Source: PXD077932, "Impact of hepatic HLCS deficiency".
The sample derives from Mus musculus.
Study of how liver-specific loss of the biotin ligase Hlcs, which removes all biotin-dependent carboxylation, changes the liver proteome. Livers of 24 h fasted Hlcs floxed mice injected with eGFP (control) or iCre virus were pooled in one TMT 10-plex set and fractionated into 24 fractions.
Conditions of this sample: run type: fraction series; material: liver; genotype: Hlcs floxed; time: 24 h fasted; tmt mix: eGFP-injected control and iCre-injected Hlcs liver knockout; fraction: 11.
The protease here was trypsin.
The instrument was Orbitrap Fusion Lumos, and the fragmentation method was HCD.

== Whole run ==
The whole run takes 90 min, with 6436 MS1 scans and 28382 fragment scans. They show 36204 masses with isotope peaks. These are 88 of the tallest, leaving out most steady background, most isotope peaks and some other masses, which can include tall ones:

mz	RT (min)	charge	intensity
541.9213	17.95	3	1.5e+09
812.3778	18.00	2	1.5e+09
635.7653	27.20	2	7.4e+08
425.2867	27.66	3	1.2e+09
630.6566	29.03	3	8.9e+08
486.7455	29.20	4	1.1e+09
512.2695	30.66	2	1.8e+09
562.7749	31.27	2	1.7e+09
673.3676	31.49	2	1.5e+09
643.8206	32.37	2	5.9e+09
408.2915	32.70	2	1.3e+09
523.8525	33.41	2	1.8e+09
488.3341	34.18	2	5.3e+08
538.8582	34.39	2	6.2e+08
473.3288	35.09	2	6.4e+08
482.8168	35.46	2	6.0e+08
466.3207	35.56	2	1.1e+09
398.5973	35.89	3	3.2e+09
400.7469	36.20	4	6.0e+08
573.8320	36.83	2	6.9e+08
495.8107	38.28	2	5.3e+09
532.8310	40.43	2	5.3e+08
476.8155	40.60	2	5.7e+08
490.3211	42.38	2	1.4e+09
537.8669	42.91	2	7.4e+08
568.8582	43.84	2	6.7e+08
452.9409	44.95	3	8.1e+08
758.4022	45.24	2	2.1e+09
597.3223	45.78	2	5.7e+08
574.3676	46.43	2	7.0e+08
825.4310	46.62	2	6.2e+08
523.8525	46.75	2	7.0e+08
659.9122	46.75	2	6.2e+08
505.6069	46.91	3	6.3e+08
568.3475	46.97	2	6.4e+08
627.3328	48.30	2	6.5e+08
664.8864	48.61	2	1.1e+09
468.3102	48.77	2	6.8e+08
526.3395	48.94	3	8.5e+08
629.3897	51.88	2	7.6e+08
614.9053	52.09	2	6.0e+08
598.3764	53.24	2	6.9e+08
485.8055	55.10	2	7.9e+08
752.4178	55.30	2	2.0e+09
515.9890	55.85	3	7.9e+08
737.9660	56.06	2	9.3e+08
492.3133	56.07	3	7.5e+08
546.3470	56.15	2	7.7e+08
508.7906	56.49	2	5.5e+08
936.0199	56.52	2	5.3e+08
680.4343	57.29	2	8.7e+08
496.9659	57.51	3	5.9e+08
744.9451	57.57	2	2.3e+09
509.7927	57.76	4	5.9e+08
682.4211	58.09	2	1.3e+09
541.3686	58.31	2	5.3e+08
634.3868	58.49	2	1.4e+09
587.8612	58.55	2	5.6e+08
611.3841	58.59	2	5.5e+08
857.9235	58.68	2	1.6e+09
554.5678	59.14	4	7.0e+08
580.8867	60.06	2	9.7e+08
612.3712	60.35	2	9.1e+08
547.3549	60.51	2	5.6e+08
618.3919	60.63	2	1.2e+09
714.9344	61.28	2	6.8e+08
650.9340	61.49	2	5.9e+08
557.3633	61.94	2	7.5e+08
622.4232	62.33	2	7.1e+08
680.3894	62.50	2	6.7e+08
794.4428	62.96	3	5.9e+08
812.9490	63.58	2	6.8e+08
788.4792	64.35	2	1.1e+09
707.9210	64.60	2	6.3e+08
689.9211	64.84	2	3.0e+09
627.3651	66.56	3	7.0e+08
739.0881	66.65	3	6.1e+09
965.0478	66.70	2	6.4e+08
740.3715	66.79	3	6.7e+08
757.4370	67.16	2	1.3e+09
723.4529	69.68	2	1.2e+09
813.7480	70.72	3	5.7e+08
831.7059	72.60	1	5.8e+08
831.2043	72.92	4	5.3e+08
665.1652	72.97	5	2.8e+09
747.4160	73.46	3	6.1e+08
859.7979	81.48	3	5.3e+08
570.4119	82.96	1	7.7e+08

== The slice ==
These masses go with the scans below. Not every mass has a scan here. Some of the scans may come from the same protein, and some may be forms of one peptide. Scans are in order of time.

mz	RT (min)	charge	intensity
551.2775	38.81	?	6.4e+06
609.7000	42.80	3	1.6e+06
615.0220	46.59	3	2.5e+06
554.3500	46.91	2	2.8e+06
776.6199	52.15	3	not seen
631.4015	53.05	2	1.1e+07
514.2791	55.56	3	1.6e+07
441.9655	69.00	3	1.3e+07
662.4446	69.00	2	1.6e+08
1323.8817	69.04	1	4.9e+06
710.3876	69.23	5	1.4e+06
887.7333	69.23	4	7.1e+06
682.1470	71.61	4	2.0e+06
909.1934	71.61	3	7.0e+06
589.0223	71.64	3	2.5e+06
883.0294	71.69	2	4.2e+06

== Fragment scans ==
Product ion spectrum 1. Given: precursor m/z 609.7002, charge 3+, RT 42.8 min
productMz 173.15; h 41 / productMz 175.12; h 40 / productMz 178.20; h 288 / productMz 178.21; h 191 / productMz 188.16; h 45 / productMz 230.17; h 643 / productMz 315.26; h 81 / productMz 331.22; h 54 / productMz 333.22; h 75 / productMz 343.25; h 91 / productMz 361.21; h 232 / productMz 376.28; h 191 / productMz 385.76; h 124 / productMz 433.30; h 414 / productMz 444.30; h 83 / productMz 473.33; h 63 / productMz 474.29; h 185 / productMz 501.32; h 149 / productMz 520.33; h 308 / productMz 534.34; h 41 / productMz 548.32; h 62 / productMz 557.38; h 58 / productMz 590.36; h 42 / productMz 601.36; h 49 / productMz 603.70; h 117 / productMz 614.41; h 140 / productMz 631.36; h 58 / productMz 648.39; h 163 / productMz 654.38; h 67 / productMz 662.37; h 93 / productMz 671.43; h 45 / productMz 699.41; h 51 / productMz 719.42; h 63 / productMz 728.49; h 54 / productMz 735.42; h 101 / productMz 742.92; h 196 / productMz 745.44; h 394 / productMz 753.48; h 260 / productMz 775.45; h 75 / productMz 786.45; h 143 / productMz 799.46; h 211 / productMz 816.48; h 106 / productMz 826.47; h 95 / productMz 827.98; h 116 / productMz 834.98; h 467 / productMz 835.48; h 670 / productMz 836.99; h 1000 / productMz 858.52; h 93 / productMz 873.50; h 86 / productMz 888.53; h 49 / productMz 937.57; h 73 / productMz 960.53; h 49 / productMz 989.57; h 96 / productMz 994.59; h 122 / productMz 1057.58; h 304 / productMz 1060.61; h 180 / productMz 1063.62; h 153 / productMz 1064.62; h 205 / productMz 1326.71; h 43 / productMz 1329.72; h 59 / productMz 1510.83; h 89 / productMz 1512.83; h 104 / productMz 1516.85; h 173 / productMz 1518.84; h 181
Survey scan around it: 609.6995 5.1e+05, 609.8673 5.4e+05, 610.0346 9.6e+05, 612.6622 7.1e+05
Sequence: [TMT6plex]-LSALRPSGPAQSGK[TMT6plex]
Probability: 0.99
Protein: Phosphopantothenate--cysteine ligase (Ppcs, Q8VDG5)
Annotated peaks: 230.17 [whole tag], 315.26 [a(1)], 343.25 [b(1)], 376.28 [y(1)], 385.76 [b(5)^2+], 433.30 [y(2)], 473.33 [a(3)], 501.32 [b(3)], 520.33 [y(3)], 590.36 [b(10)^2+], 603.70 [precursor-H2O^3+], 614.41 [b(4)], 631.36 [y(4)-NH3], 648.39 [y(4)], 654.38 [b(11)^2+], 699.41 [y(12)^2+], 719.42 [y(5)], 742.92 [y(13)^2+], 753.48 [b(5)-NH3], 816.48 [y(6)], 873.50 [y(7)], 937.57 [b(7)-NH3], 960.53 [y(8)], 994.59 [b(8)-NH3], 1057.58 [y(9)]

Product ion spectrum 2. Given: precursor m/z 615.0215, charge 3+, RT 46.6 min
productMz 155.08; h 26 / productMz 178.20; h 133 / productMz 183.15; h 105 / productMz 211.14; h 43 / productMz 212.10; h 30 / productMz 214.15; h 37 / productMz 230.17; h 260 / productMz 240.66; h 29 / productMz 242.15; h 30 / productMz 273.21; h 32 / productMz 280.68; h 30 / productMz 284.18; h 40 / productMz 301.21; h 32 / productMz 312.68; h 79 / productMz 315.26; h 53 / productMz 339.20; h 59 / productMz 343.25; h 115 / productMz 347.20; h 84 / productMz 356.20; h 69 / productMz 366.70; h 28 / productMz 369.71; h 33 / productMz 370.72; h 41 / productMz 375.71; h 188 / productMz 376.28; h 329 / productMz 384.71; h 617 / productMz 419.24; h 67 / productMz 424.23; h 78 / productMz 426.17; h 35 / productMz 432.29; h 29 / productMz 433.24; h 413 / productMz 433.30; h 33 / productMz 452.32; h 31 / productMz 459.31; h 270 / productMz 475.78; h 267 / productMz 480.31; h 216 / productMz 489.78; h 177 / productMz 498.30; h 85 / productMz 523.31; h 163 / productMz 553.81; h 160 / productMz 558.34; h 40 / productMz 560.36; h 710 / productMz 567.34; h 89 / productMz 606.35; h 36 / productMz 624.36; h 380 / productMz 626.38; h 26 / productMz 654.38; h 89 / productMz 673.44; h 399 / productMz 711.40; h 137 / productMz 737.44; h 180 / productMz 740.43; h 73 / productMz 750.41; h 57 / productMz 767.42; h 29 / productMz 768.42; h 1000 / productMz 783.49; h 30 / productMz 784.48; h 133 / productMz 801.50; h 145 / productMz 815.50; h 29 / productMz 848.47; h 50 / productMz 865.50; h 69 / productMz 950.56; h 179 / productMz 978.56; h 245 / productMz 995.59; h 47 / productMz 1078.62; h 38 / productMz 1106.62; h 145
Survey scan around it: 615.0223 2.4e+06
Sequence: [TMT6plex]-IHSSGGPLQITM[Oxidation]K[TMT6plex]
Probability: 0.99
Protein: Phosphopantothenate--cysteine ligase (Ppcs, Q8VDG5)
Annotated peaks: 155.08 [internal GP], 183.15 [internal PL-CO], 211.14 [internal PL], 212.10 [internal GGP], 214.15 [internal LQ-CO], 230.17 [whole tag], 240.66 [b(2)^2+], 242.15 [internal LQ], 280.68 [y(3)-CH4SO^2+], 284.18 [b(3)^2+], 312.68 [y(3)^2+], 315.26 [a(1)], 339.20 [internal PLQ], 343.25 [b(1)], 347.20 [b(5)-H2O^2+], 356.20 [b(5)^2+], 375.71 [b(6)-H2O^2+], 376.28 [y(1)], 384.71 [b(6)^2+], 424.23 [b(7)-H2O^2+], 433.24 [b(7)^2+], 452.32 [a(2)], 459.31 [y(2)-CH4SO], 480.31 [b(2)], 489.78 [b(8)^2+], 523.31 [y(2)], 553.81 [b(9)^2+], 560.36 [y(3)-CH4SO], 567.34 [b(3)], 606.35 [y(3)-H2O], 624.36 [y(3)], 626.38 [a(4)], 654.38 [b(4)], 673.44 [y(4)-CH4SO], 711.40 [b(5)], 737.44 [y(4)], 740.43 [a(6)], 750.41 [b(6)-H2O], 768.42 [b(6)], 801.50 [y(5)-CH4SO], 848.47 [y(5)-NH3], 865.50 [y(5)], 950.56 [a(8)], 978.56 [b(8)], 1078.62 [a(9)], 1106.62 [b(9)]

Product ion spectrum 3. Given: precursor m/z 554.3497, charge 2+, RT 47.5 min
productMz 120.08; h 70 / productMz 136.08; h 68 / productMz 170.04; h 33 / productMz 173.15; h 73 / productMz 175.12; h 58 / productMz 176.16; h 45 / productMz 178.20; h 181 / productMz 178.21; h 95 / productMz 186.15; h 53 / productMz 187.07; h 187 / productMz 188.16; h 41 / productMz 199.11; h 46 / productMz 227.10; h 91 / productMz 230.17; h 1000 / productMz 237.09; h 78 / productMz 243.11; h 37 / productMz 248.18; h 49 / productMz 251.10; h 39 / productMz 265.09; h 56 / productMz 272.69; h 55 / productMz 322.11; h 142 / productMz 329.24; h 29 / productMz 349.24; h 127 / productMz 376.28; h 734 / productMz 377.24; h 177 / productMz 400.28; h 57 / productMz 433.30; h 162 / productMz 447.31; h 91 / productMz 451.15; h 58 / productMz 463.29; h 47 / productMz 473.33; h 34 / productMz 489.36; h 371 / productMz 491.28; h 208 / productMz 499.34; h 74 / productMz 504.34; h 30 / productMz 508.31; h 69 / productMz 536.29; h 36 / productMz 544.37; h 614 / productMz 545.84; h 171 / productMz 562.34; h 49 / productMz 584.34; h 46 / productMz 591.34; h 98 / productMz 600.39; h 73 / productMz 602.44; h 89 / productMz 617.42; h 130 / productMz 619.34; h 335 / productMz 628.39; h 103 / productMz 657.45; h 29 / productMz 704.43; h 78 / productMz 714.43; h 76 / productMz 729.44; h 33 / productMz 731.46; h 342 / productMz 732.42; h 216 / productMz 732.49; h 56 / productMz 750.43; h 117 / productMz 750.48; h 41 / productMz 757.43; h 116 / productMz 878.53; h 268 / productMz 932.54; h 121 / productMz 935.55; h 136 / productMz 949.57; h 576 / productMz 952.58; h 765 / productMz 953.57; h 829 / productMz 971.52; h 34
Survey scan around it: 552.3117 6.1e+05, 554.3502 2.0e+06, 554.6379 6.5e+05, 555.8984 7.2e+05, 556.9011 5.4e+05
Sequence: [TMT6plex]-FGGGALK[TMT6plex]
Probability: 0.75
Protein: Rab-like protein 3 (Rabl3, Q9D4V7), if the peptide is right
Annotated peaks: 120.08 [F immonium], 230.17 [whole tag], 243.11 [internal GGGA], 349.24 [a(1)], 376.28 [y(1)], 377.24 [b(1)], 463.29 [a(3)], 489.36 [y(2)], 491.28 [b(3)], 545.84 [precursor-NH3^2+], 591.34 [a(5)], 600.39 [y(4)-NH3], 617.42 [y(4)], 619.34 [b(5)], 704.43 [a(6)], 714.43 [y(6)-NH3], 731.46 [y(6)], 732.42 [b(6)]
Probably mixed in: [TMT6plex]-VAVEEVDEEGK[TMT6plex]/3 at m/z 554.64, with 400.28 [b(2)], 433.30 [y(2)], 499.34 [b(3)], 562.34 [y(3)], 628.39 [b(4)], 757.43 [b(5)], 971.52 [b(7)]

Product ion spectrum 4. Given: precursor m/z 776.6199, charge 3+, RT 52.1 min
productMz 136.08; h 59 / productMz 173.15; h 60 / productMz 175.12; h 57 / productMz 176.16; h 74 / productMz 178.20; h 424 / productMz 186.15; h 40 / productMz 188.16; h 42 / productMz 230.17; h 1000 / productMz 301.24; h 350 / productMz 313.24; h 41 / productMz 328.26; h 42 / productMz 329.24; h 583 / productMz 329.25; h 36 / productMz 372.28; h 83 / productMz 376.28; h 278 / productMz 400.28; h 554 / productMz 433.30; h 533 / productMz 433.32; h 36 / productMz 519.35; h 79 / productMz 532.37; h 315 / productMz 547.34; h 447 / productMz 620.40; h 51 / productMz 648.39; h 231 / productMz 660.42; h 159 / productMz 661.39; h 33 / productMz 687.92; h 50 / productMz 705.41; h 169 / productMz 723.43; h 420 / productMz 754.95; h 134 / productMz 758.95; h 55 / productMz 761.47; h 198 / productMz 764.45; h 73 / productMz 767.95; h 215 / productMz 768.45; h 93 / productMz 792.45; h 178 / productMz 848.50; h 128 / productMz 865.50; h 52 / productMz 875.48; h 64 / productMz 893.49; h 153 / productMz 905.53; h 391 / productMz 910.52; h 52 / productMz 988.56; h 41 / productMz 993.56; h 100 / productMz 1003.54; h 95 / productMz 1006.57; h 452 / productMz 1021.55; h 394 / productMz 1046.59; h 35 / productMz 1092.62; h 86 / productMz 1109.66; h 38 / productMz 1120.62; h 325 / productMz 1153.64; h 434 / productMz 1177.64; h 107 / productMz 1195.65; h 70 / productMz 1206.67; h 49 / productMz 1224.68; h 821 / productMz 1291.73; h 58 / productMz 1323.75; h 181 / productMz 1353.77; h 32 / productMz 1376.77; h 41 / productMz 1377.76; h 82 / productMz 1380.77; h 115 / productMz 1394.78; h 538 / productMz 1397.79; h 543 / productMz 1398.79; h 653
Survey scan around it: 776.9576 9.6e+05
Sequence: unknown
A peptide near this m/z would explain some peaks: [TMT6plex]-VAFTGSTQVGK[TMT6plex]/2 at m/z 776.96, with 376.28 [y(1)], 400.28 [b(2)], 433.30 [y(2)], 532.37 [y(3)], 547.34 [b(3)], 648.39 [b(4)], 660.42 [y(4)], 705.41 [b(5)], 761.47 [y(5)], 792.45 [b(6)], 848.50 [y(6)], 893.49 [b(7)], 905.53 [y(7)], 1006.57 [y(8)], 1021.55 [b(8)], 1120.62 [b(9)], 1153.64 [y(9)], 1177.64 [b(10)], 1224.68 [y(10)]

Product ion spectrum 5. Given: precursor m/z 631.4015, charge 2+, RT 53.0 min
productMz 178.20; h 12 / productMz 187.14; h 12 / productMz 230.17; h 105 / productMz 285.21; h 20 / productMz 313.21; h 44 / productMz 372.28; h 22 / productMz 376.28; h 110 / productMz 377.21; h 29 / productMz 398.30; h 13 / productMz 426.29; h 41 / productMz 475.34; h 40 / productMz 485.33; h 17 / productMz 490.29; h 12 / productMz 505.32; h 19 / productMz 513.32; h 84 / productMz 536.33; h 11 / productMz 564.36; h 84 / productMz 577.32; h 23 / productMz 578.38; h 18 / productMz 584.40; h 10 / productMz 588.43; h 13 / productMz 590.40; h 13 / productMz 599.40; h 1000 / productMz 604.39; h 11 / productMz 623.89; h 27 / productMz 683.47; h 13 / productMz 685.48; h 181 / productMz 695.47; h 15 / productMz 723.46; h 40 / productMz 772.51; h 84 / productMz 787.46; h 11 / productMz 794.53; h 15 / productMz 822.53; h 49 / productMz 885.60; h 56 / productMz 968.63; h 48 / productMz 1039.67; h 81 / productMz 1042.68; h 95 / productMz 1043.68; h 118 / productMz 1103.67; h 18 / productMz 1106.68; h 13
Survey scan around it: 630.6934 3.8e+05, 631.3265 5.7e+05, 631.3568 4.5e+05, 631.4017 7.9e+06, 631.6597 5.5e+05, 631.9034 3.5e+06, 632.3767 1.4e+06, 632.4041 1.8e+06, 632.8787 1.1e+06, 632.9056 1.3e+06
Sequence: [TMT6plex]-M[Oxidation]LSPLVK[TMT6plex]
Probability: 0.99
Protein: Phosphopantothenate--cysteine ligase (Ppcs, Q8VDG5)
Annotated peaks: 230.17 [whole tag], 376.28 [y(1)], 377.21 [b(1)], 426.29 [b(2)-CH4SO], 475.34 [y(2)], 490.29 [b(2)], 513.32 [b(3)-CH4SO], 577.32 [b(3)], 588.43 [y(3)], 599.40 [precursor-CH4SO^2+], 685.48 [y(4)], 723.46 [b(5)-CH4SO], 772.51 [y(5)], 787.46 [b(5)], 822.53 [b(6)-CH4SO], 885.60 [y(6)]

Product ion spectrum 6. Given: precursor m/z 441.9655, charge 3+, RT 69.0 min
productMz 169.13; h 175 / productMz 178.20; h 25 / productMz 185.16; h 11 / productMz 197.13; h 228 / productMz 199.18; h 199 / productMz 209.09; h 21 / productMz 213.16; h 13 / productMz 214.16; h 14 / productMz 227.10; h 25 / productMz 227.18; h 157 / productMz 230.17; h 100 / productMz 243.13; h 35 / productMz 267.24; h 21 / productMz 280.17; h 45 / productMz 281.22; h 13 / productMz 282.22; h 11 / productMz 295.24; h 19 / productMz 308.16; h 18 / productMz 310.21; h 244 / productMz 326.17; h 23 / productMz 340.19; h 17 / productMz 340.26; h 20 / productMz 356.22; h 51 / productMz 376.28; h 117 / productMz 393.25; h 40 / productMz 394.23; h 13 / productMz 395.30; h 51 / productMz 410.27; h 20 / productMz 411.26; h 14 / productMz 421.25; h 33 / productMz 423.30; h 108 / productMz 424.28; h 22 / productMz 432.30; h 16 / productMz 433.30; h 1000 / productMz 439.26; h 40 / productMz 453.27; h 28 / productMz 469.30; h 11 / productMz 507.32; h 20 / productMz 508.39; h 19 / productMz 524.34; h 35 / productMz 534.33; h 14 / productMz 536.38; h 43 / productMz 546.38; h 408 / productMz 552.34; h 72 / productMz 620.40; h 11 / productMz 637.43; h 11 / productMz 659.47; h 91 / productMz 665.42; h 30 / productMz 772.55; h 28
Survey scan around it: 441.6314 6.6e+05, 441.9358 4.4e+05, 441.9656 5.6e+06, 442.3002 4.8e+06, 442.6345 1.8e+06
Sequence: LLEPVLLLGK[TMT6plex]
Probability: 0.99
Protein: Small ribosomal subunit protein uS9 (Rps16, P14131)
Annotated peaks: 169.13 [internal PV-CO], 185.16 [internal VL-CO], 197.13 [internal PV], 199.18 [a(2)], 209.09 [internal EP-H2O], 213.16 [internal VL], 227.10 [internal EP], 227.18 [b(2)], 230.17 [whole tag], 243.13 [internal LE], 308.16 [internal EPV-H2O], 310.21 [internal PVL], 326.17 [internal EPV], 340.19 [internal LEP], 340.26 [internal LLL], 356.22 [b(3)], 376.28 [y(1)], 423.30 [internal PVLL], 433.30 [y(2)], 439.26 [internal LEPV], 453.27 [b(4)], 524.34 [a(5)], 534.33 [b(5)-H2O], 536.38 [internal PVLLL], 546.38 [y(3)], 552.34 [b(5)], 637.43 [a(6)], 659.47 [y(4)], 665.42 [b(6)], 772.55 [y(5)]

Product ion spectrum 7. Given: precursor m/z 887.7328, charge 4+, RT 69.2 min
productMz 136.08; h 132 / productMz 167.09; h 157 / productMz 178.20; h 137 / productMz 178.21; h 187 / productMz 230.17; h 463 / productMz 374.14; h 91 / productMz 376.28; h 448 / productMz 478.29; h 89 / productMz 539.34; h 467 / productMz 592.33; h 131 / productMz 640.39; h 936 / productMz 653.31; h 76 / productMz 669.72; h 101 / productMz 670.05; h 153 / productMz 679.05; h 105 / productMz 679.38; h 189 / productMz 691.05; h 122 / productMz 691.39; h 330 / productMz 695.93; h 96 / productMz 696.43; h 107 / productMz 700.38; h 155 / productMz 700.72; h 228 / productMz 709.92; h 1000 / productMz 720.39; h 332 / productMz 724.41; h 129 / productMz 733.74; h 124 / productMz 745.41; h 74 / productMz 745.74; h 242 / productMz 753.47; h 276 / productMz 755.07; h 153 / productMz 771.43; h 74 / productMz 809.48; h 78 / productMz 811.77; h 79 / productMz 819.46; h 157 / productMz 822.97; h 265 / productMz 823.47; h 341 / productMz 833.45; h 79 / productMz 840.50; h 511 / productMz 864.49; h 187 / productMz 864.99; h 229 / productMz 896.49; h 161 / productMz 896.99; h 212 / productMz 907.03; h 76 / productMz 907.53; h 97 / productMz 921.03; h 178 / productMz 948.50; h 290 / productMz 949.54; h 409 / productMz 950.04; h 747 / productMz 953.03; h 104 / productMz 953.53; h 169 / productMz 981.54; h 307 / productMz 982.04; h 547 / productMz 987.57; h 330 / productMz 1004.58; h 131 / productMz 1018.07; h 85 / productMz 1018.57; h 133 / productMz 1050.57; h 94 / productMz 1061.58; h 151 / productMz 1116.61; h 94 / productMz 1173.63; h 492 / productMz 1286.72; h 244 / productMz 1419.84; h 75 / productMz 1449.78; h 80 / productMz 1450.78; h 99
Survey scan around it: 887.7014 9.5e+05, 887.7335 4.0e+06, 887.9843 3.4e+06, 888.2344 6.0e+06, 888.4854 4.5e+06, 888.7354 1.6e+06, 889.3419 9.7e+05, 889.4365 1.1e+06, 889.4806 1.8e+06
Sequence: [TMT6plex]-TFNQVEIK[TMT6plex]PEM[Oxidation]IGHYLGEFSITYK[TMT6plex]
Probability: 0.99
Protein: Small ribosomal subunit protein uS19 (Rps15, P62843)
Annotated peaks: 136.08 [Y immonium], 230.17 [whole tag], 374.14 [internal PEM[Oxidation]], 376.28 [y(1)], 478.29 [b(2)], 539.34 [y(2)], 592.33 [b(3)], 640.39 [y(3)], 700.38 [b(14)^3+], 700.72 [b(14)^3+ iso1], 709.92 [b(8)^2+], 720.39 [b(4)], 753.47 [y(4)], 819.46 [b(5)], 822.97 [b(10)^2+], 823.47 [y(5)-NH3], 840.50 [y(5)], 896.49 [b(11)^2+], 896.99 [b(11)^2+ iso1], 948.50 [b(6)], 953.03 [b(12)^2+], 953.53 [b(12)^2+ iso1], 981.54 [b(13)^2+], 982.04 [b(13)^2+ iso1], 987.57 [y(6)], 1061.58 [b(7)], 1116.61 [y(7)], 1173.63 [y(8)], 1286.72 [y(9)], 1449.78 [y(10)], 1450.78 [y(10) iso1]

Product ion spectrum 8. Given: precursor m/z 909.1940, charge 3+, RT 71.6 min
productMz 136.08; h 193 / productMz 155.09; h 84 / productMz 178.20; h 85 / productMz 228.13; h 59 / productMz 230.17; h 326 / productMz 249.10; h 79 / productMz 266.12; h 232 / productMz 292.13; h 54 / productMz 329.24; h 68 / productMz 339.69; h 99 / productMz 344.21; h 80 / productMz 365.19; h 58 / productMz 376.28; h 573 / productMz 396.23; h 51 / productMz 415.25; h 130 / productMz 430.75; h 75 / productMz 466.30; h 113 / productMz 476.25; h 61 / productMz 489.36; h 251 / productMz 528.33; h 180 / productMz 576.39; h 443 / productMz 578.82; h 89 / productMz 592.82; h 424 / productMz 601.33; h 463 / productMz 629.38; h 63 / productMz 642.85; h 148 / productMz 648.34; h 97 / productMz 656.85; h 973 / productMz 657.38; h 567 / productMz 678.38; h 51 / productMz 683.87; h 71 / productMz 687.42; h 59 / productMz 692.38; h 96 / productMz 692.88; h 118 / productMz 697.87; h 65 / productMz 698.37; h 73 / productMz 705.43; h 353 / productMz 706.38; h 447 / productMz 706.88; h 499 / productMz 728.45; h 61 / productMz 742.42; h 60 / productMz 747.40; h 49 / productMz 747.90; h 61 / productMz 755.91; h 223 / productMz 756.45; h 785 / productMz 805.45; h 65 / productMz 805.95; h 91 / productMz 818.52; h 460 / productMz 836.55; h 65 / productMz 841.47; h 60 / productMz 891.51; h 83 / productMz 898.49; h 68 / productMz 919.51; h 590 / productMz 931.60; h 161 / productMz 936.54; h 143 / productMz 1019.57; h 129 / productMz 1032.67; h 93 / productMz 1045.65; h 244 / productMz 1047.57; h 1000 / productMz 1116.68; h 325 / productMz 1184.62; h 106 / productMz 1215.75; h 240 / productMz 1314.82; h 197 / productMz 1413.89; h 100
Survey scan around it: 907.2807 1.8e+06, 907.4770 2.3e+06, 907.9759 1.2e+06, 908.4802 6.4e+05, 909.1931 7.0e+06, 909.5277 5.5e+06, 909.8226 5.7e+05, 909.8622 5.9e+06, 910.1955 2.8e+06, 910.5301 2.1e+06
Sequence: [TMT6plex]-NALEVYQHQVVVANILESIK[TMT6plex]
Probability: 0.99
Protein: Phosphopantothenate--cysteine ligase (Ppcs, Q8VDG5)
Annotated peaks: 136.08 [Y immonium], 228.13 [internal QV], 230.17 [whole tag], 266.12 [internal QH], 292.13 [internal YQ], 344.21 [b(1)], 365.19 [internal HQV], 376.28 [y(1)], 415.25 [b(2)], 489.36 [y(2)], 528.33 [b(3)], 576.39 [y(3)], 592.82 [b(8)^2+], 629.38 [a(4)], 648.34 [b(9)-NH3^2+], 656.85 [b(9)^2+], 657.38 [b(4)], 687.42 [y(4)-H2O], 697.87 [b(10)-NH3^2+], 698.37 [b(10)-NH3^2+ iso1], 705.43 [y(4)], 706.38 [b(10)^2+], 706.88 [b(10)^2+ iso1], 728.45 [a(5)], 747.40 [b(11)-NH3^2+], 747.90 [b(11)-NH3^2+ iso1], 755.91 [b(11)^2+], 756.45 [b(5)], 805.45 [b(12)^2+], 805.95 [b(12)^2+ iso1], 818.52 [y(5)], 891.51 [a(6)], 919.51 [b(6)], 931.60 [y(6)], 1019.57 [a(7)], 1045.65 [y(7)], 1047.57 [b(7)], 1116.68 [y(8)], 1184.62 [b(8)], 1215.75 [y(9)], 1314.82 [y(10)], 1413.89 [y(11)]

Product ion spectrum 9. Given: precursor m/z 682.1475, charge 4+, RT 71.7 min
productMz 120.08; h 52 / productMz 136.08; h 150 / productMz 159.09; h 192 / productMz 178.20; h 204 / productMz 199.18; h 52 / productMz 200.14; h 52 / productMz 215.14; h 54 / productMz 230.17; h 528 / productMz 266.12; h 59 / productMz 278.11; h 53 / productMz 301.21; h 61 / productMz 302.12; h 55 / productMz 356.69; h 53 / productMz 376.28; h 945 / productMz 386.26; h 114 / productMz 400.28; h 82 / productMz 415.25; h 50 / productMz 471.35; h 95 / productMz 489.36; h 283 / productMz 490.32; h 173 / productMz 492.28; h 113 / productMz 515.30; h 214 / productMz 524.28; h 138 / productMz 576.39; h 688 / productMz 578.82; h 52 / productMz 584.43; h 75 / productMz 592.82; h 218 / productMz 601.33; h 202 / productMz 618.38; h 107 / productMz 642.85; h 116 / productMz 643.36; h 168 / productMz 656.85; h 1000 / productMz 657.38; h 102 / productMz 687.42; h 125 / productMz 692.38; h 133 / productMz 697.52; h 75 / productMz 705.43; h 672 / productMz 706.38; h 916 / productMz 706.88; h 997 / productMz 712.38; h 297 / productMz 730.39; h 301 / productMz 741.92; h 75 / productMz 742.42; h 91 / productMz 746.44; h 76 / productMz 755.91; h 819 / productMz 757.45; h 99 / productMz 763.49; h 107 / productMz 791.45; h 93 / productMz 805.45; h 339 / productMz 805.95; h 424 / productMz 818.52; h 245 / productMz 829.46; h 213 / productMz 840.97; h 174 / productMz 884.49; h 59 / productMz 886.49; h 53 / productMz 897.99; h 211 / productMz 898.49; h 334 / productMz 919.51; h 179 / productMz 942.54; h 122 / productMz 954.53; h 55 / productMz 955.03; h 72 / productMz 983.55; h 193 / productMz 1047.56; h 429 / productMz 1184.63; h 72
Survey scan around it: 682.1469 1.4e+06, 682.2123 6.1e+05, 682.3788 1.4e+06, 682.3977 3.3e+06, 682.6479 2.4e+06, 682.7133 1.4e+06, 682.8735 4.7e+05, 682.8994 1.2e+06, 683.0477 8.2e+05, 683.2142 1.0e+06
The same neutral mass as scan 8, in a different charge state and at about the same time. Recurring here: scan 8's b(10)^2+, b(11)^2+, b(12)^2+, y(1), y(2), y(3), y(4) and y(5).
Sequence: [TMT6plex]-NALEVYQHQVVVANILESIK[TMT6plex]
Probability: 0.98
Protein: Phosphopantothenate--cysteine ligase (Ppcs, Q8VDG5)
Annotated peaks: 136.08 [Y immonium], 230.17 [whole tag], 266.12 [internal QH], 376.28 [y(1)], 415.25 [b(2)], 471.35 [y(2)-H2O], 489.36 [y(2)], 576.39 [y(3)], 592.82 [b(8)^2+], 656.85 [b(9)^2+], 657.38 [b(4)], 687.42 [y(4)-H2O], 705.43 [y(4)], 706.38 [b(10)^2+], 706.88 [b(10)^2+ iso1], 755.91 [b(11)^2+], 805.45 [b(12)^2+], 805.95 [b(12)^2+ iso1], 818.52 [y(5)], 840.97 [b(13)^2+], 897.99 [b(14)^2+], 898.49 [b(14)^2+ iso1], 919.51 [b(6)], 954.53 [b(15)^2+], 955.03 [b(15)^2+ iso1], 1047.56 [b(7)], 1184.63 [b(8)]

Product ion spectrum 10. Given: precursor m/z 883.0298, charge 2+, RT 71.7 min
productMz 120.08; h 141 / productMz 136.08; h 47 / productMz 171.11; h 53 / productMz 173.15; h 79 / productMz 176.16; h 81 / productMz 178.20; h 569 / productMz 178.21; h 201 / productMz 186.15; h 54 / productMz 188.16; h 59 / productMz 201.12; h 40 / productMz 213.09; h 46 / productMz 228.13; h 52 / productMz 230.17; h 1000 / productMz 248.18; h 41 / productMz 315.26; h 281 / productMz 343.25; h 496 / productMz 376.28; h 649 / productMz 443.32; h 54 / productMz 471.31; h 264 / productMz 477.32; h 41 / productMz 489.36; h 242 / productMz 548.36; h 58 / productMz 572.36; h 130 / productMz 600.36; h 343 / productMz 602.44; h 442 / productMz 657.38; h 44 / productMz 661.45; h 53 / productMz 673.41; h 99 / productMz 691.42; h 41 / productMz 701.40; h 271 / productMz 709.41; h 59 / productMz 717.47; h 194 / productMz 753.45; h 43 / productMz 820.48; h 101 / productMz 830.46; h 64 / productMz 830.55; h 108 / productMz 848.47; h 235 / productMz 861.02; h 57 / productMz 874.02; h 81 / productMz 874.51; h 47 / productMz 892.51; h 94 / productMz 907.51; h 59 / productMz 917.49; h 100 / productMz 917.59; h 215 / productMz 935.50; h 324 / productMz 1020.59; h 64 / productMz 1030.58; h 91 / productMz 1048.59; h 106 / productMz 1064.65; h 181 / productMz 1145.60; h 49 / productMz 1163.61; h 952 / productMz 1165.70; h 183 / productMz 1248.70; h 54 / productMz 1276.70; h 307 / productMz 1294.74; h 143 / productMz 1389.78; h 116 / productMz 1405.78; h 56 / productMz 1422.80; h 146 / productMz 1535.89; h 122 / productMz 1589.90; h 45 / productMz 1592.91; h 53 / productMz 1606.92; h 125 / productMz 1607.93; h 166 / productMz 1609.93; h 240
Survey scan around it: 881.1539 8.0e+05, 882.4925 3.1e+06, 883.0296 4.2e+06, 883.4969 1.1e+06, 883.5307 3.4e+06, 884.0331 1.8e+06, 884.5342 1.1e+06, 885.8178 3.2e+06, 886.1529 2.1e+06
Sequence: [TMT6plex]-LQETFSLDLLK[TMT6plex]
Probability: 0.99
Protein: Large ribosomal subunit protein mL44 (Mrpl44, Q9CY73)
Annotated peaks: 120.08 [F immonium], 201.12 [internal SL], 230.17 [whole tag], 315.26 [a(1)], 343.25 [b(1)], 376.28 [y(1)], 443.32 [a(2)], 471.31 [b(2)], 489.36 [y(2)], 572.36 [a(3)], 600.36 [b(3)], 602.44 [y(3)], 673.41 [a(4)], 701.40 [b(4)], 717.47 [y(4)], 820.48 [a(5)], 830.46 [b(5)-H2O], 830.55 [y(5)], 848.47 [b(5)], 874.02 [precursor-H2O^2+], 874.51 [precursor-NH3^2+], 907.51 [a(6)], 917.49 [b(6)-H2O], 917.59 [y(6)], 935.50 [b(6)], 1020.59 [a(7)], 1030.58 [b(7)-H2O], 1048.59 [b(7)], 1064.65 [y(7)], 1145.60 [b(8)-H2O], 1163.61 [b(8)], 1165.70 [y(8)], 1248.70 [a(9)], 1276.70 [b(9)], 1294.74 [y(9)], 1389.78 [b(10)], 1405.78 [y(10)-NH3], 1422.80 [y(10)]

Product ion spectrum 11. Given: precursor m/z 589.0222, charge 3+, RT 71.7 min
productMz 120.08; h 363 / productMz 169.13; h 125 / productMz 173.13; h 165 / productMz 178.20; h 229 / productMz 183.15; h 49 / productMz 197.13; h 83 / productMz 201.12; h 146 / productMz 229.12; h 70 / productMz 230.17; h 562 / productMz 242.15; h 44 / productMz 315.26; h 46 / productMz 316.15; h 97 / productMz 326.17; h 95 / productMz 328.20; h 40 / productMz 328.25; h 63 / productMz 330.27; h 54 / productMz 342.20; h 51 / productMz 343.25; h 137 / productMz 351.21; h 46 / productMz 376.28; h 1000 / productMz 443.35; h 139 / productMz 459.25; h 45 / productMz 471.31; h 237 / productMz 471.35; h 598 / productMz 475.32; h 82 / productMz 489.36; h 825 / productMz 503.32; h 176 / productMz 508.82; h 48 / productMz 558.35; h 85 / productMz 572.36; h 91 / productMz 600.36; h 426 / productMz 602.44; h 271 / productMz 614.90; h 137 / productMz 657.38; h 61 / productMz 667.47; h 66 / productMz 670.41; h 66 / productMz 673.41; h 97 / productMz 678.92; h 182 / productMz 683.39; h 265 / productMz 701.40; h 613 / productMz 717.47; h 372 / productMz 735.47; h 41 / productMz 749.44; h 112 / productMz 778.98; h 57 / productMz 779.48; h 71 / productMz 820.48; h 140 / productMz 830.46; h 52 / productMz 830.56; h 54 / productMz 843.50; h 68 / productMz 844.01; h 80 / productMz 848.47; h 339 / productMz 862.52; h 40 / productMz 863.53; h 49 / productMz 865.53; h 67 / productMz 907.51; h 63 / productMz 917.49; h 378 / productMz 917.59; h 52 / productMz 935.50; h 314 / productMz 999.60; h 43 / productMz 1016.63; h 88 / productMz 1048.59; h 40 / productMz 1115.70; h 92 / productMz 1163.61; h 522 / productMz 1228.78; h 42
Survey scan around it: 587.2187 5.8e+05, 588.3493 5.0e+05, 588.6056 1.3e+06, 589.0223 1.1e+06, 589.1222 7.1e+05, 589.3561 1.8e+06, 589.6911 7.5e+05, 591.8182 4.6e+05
The same neutral mass as scan 10, at another charge and at about the same time. Recurring here: that scan's b(7), b(8), y(1), y(2), y(3), y(4), y(5) and y(6).
Sequence: [TMT6plex]-LQETFSLDLLK[TMT6plex]
Probability: 0.99
Protein: Large ribosomal subunit protein mL44 (Mrpl44, Q9CY73)
Annotated peaks: 120.08 [F immonium], 173.13 [internal SL-CO], 201.12 [internal SL], 229.12 [internal LD], 230.17 [whole tag], 315.26 [a(1)], 316.15 [internal SLD], 342.20 [internal LDL], 343.25 [b(1)], 376.28 [y(1)], 471.31 [b(2)], 471.35 [y(2)-H2O], 489.36 [y(2)], 572.36 [a(3)], 600.36 [b(3)], 602.44 [y(3)], 673.41 [a(4)], 683.39 [b(4)-H2O], 701.40 [b(4)], 717.47 [y(4)], 820.48 [a(5)], 830.46 [b(5)-H2O], 830.56 [y(5)], 848.47 [b(5)], 907.51 [a(6)], 917.49 [b(6)-H2O], 917.59 [y(6)], 935.50 [b(6)], 1048.59 [b(7)], 1163.61 [b(8)]

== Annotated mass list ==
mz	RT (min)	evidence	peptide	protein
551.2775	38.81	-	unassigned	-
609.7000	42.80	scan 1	[TMT6plex]-LSALRPSGPAQSGK[TMT6plex]	Ppcs
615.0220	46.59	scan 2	[TMT6plex]-IHSSGGPLQITM[Oxidation]K[TMT6plex]	Ppcs
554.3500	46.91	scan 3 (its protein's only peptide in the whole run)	[TMT6plex]-FGGGALK[TMT6plex] (uncertain)	Rabl3, if the peptide is right (rests on one peptide)
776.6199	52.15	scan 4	unassigned	-
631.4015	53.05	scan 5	[TMT6plex]-M[Oxidation]LSPLVK[TMT6plex]	Ppcs
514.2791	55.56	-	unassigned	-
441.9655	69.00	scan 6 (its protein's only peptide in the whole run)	LLEPVLLLGK[TMT6plex]	Rps16 (rests on one peptide)
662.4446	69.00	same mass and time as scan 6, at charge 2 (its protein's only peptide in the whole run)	LLEPVLLLGK[TMT6plex]	Rps16 (rests on one peptide)
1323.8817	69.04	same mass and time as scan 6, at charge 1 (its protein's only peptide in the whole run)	LLEPVLLLGK[TMT6plex]	Rps16 (rests on one peptide)
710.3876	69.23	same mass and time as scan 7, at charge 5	[TMT6plex]-TFNQVEIK[TMT6plex]PEM[Oxidation]IGHYLGEFSITYK[TMT6plex]	Rps15
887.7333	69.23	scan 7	[TMT6plex]-TFNQVEIK[TMT6plex]PEM[Oxidation]IGHYLGEFSITYK[TMT6plex]	Rps15
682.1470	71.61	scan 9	[TMT6plex]-NALEVYQHQVVVANILESIK[TMT6plex]	Ppcs
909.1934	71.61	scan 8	[TMT6plex]-NALEVYQHQVVVANILESIK[TMT6plex]	Ppcs
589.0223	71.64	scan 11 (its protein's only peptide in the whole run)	[TMT6plex]-LQETFSLDLLK[TMT6plex]	Mrpl44 (rests on one peptide)
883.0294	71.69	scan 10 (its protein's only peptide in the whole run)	[TMT6plex]-LQETFSLDLLK[TMT6plex]	Mrpl44 (rests on one peptide)

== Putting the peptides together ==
- Scans 1, 2, 5, 8 and 9: 4 peptides of Phosphopantothenate--cysteine ligase (Ppcs, Q8VDG5). These scans cover residues 102-115, 196-208, 213-219 and 245-264 of its 311 residues.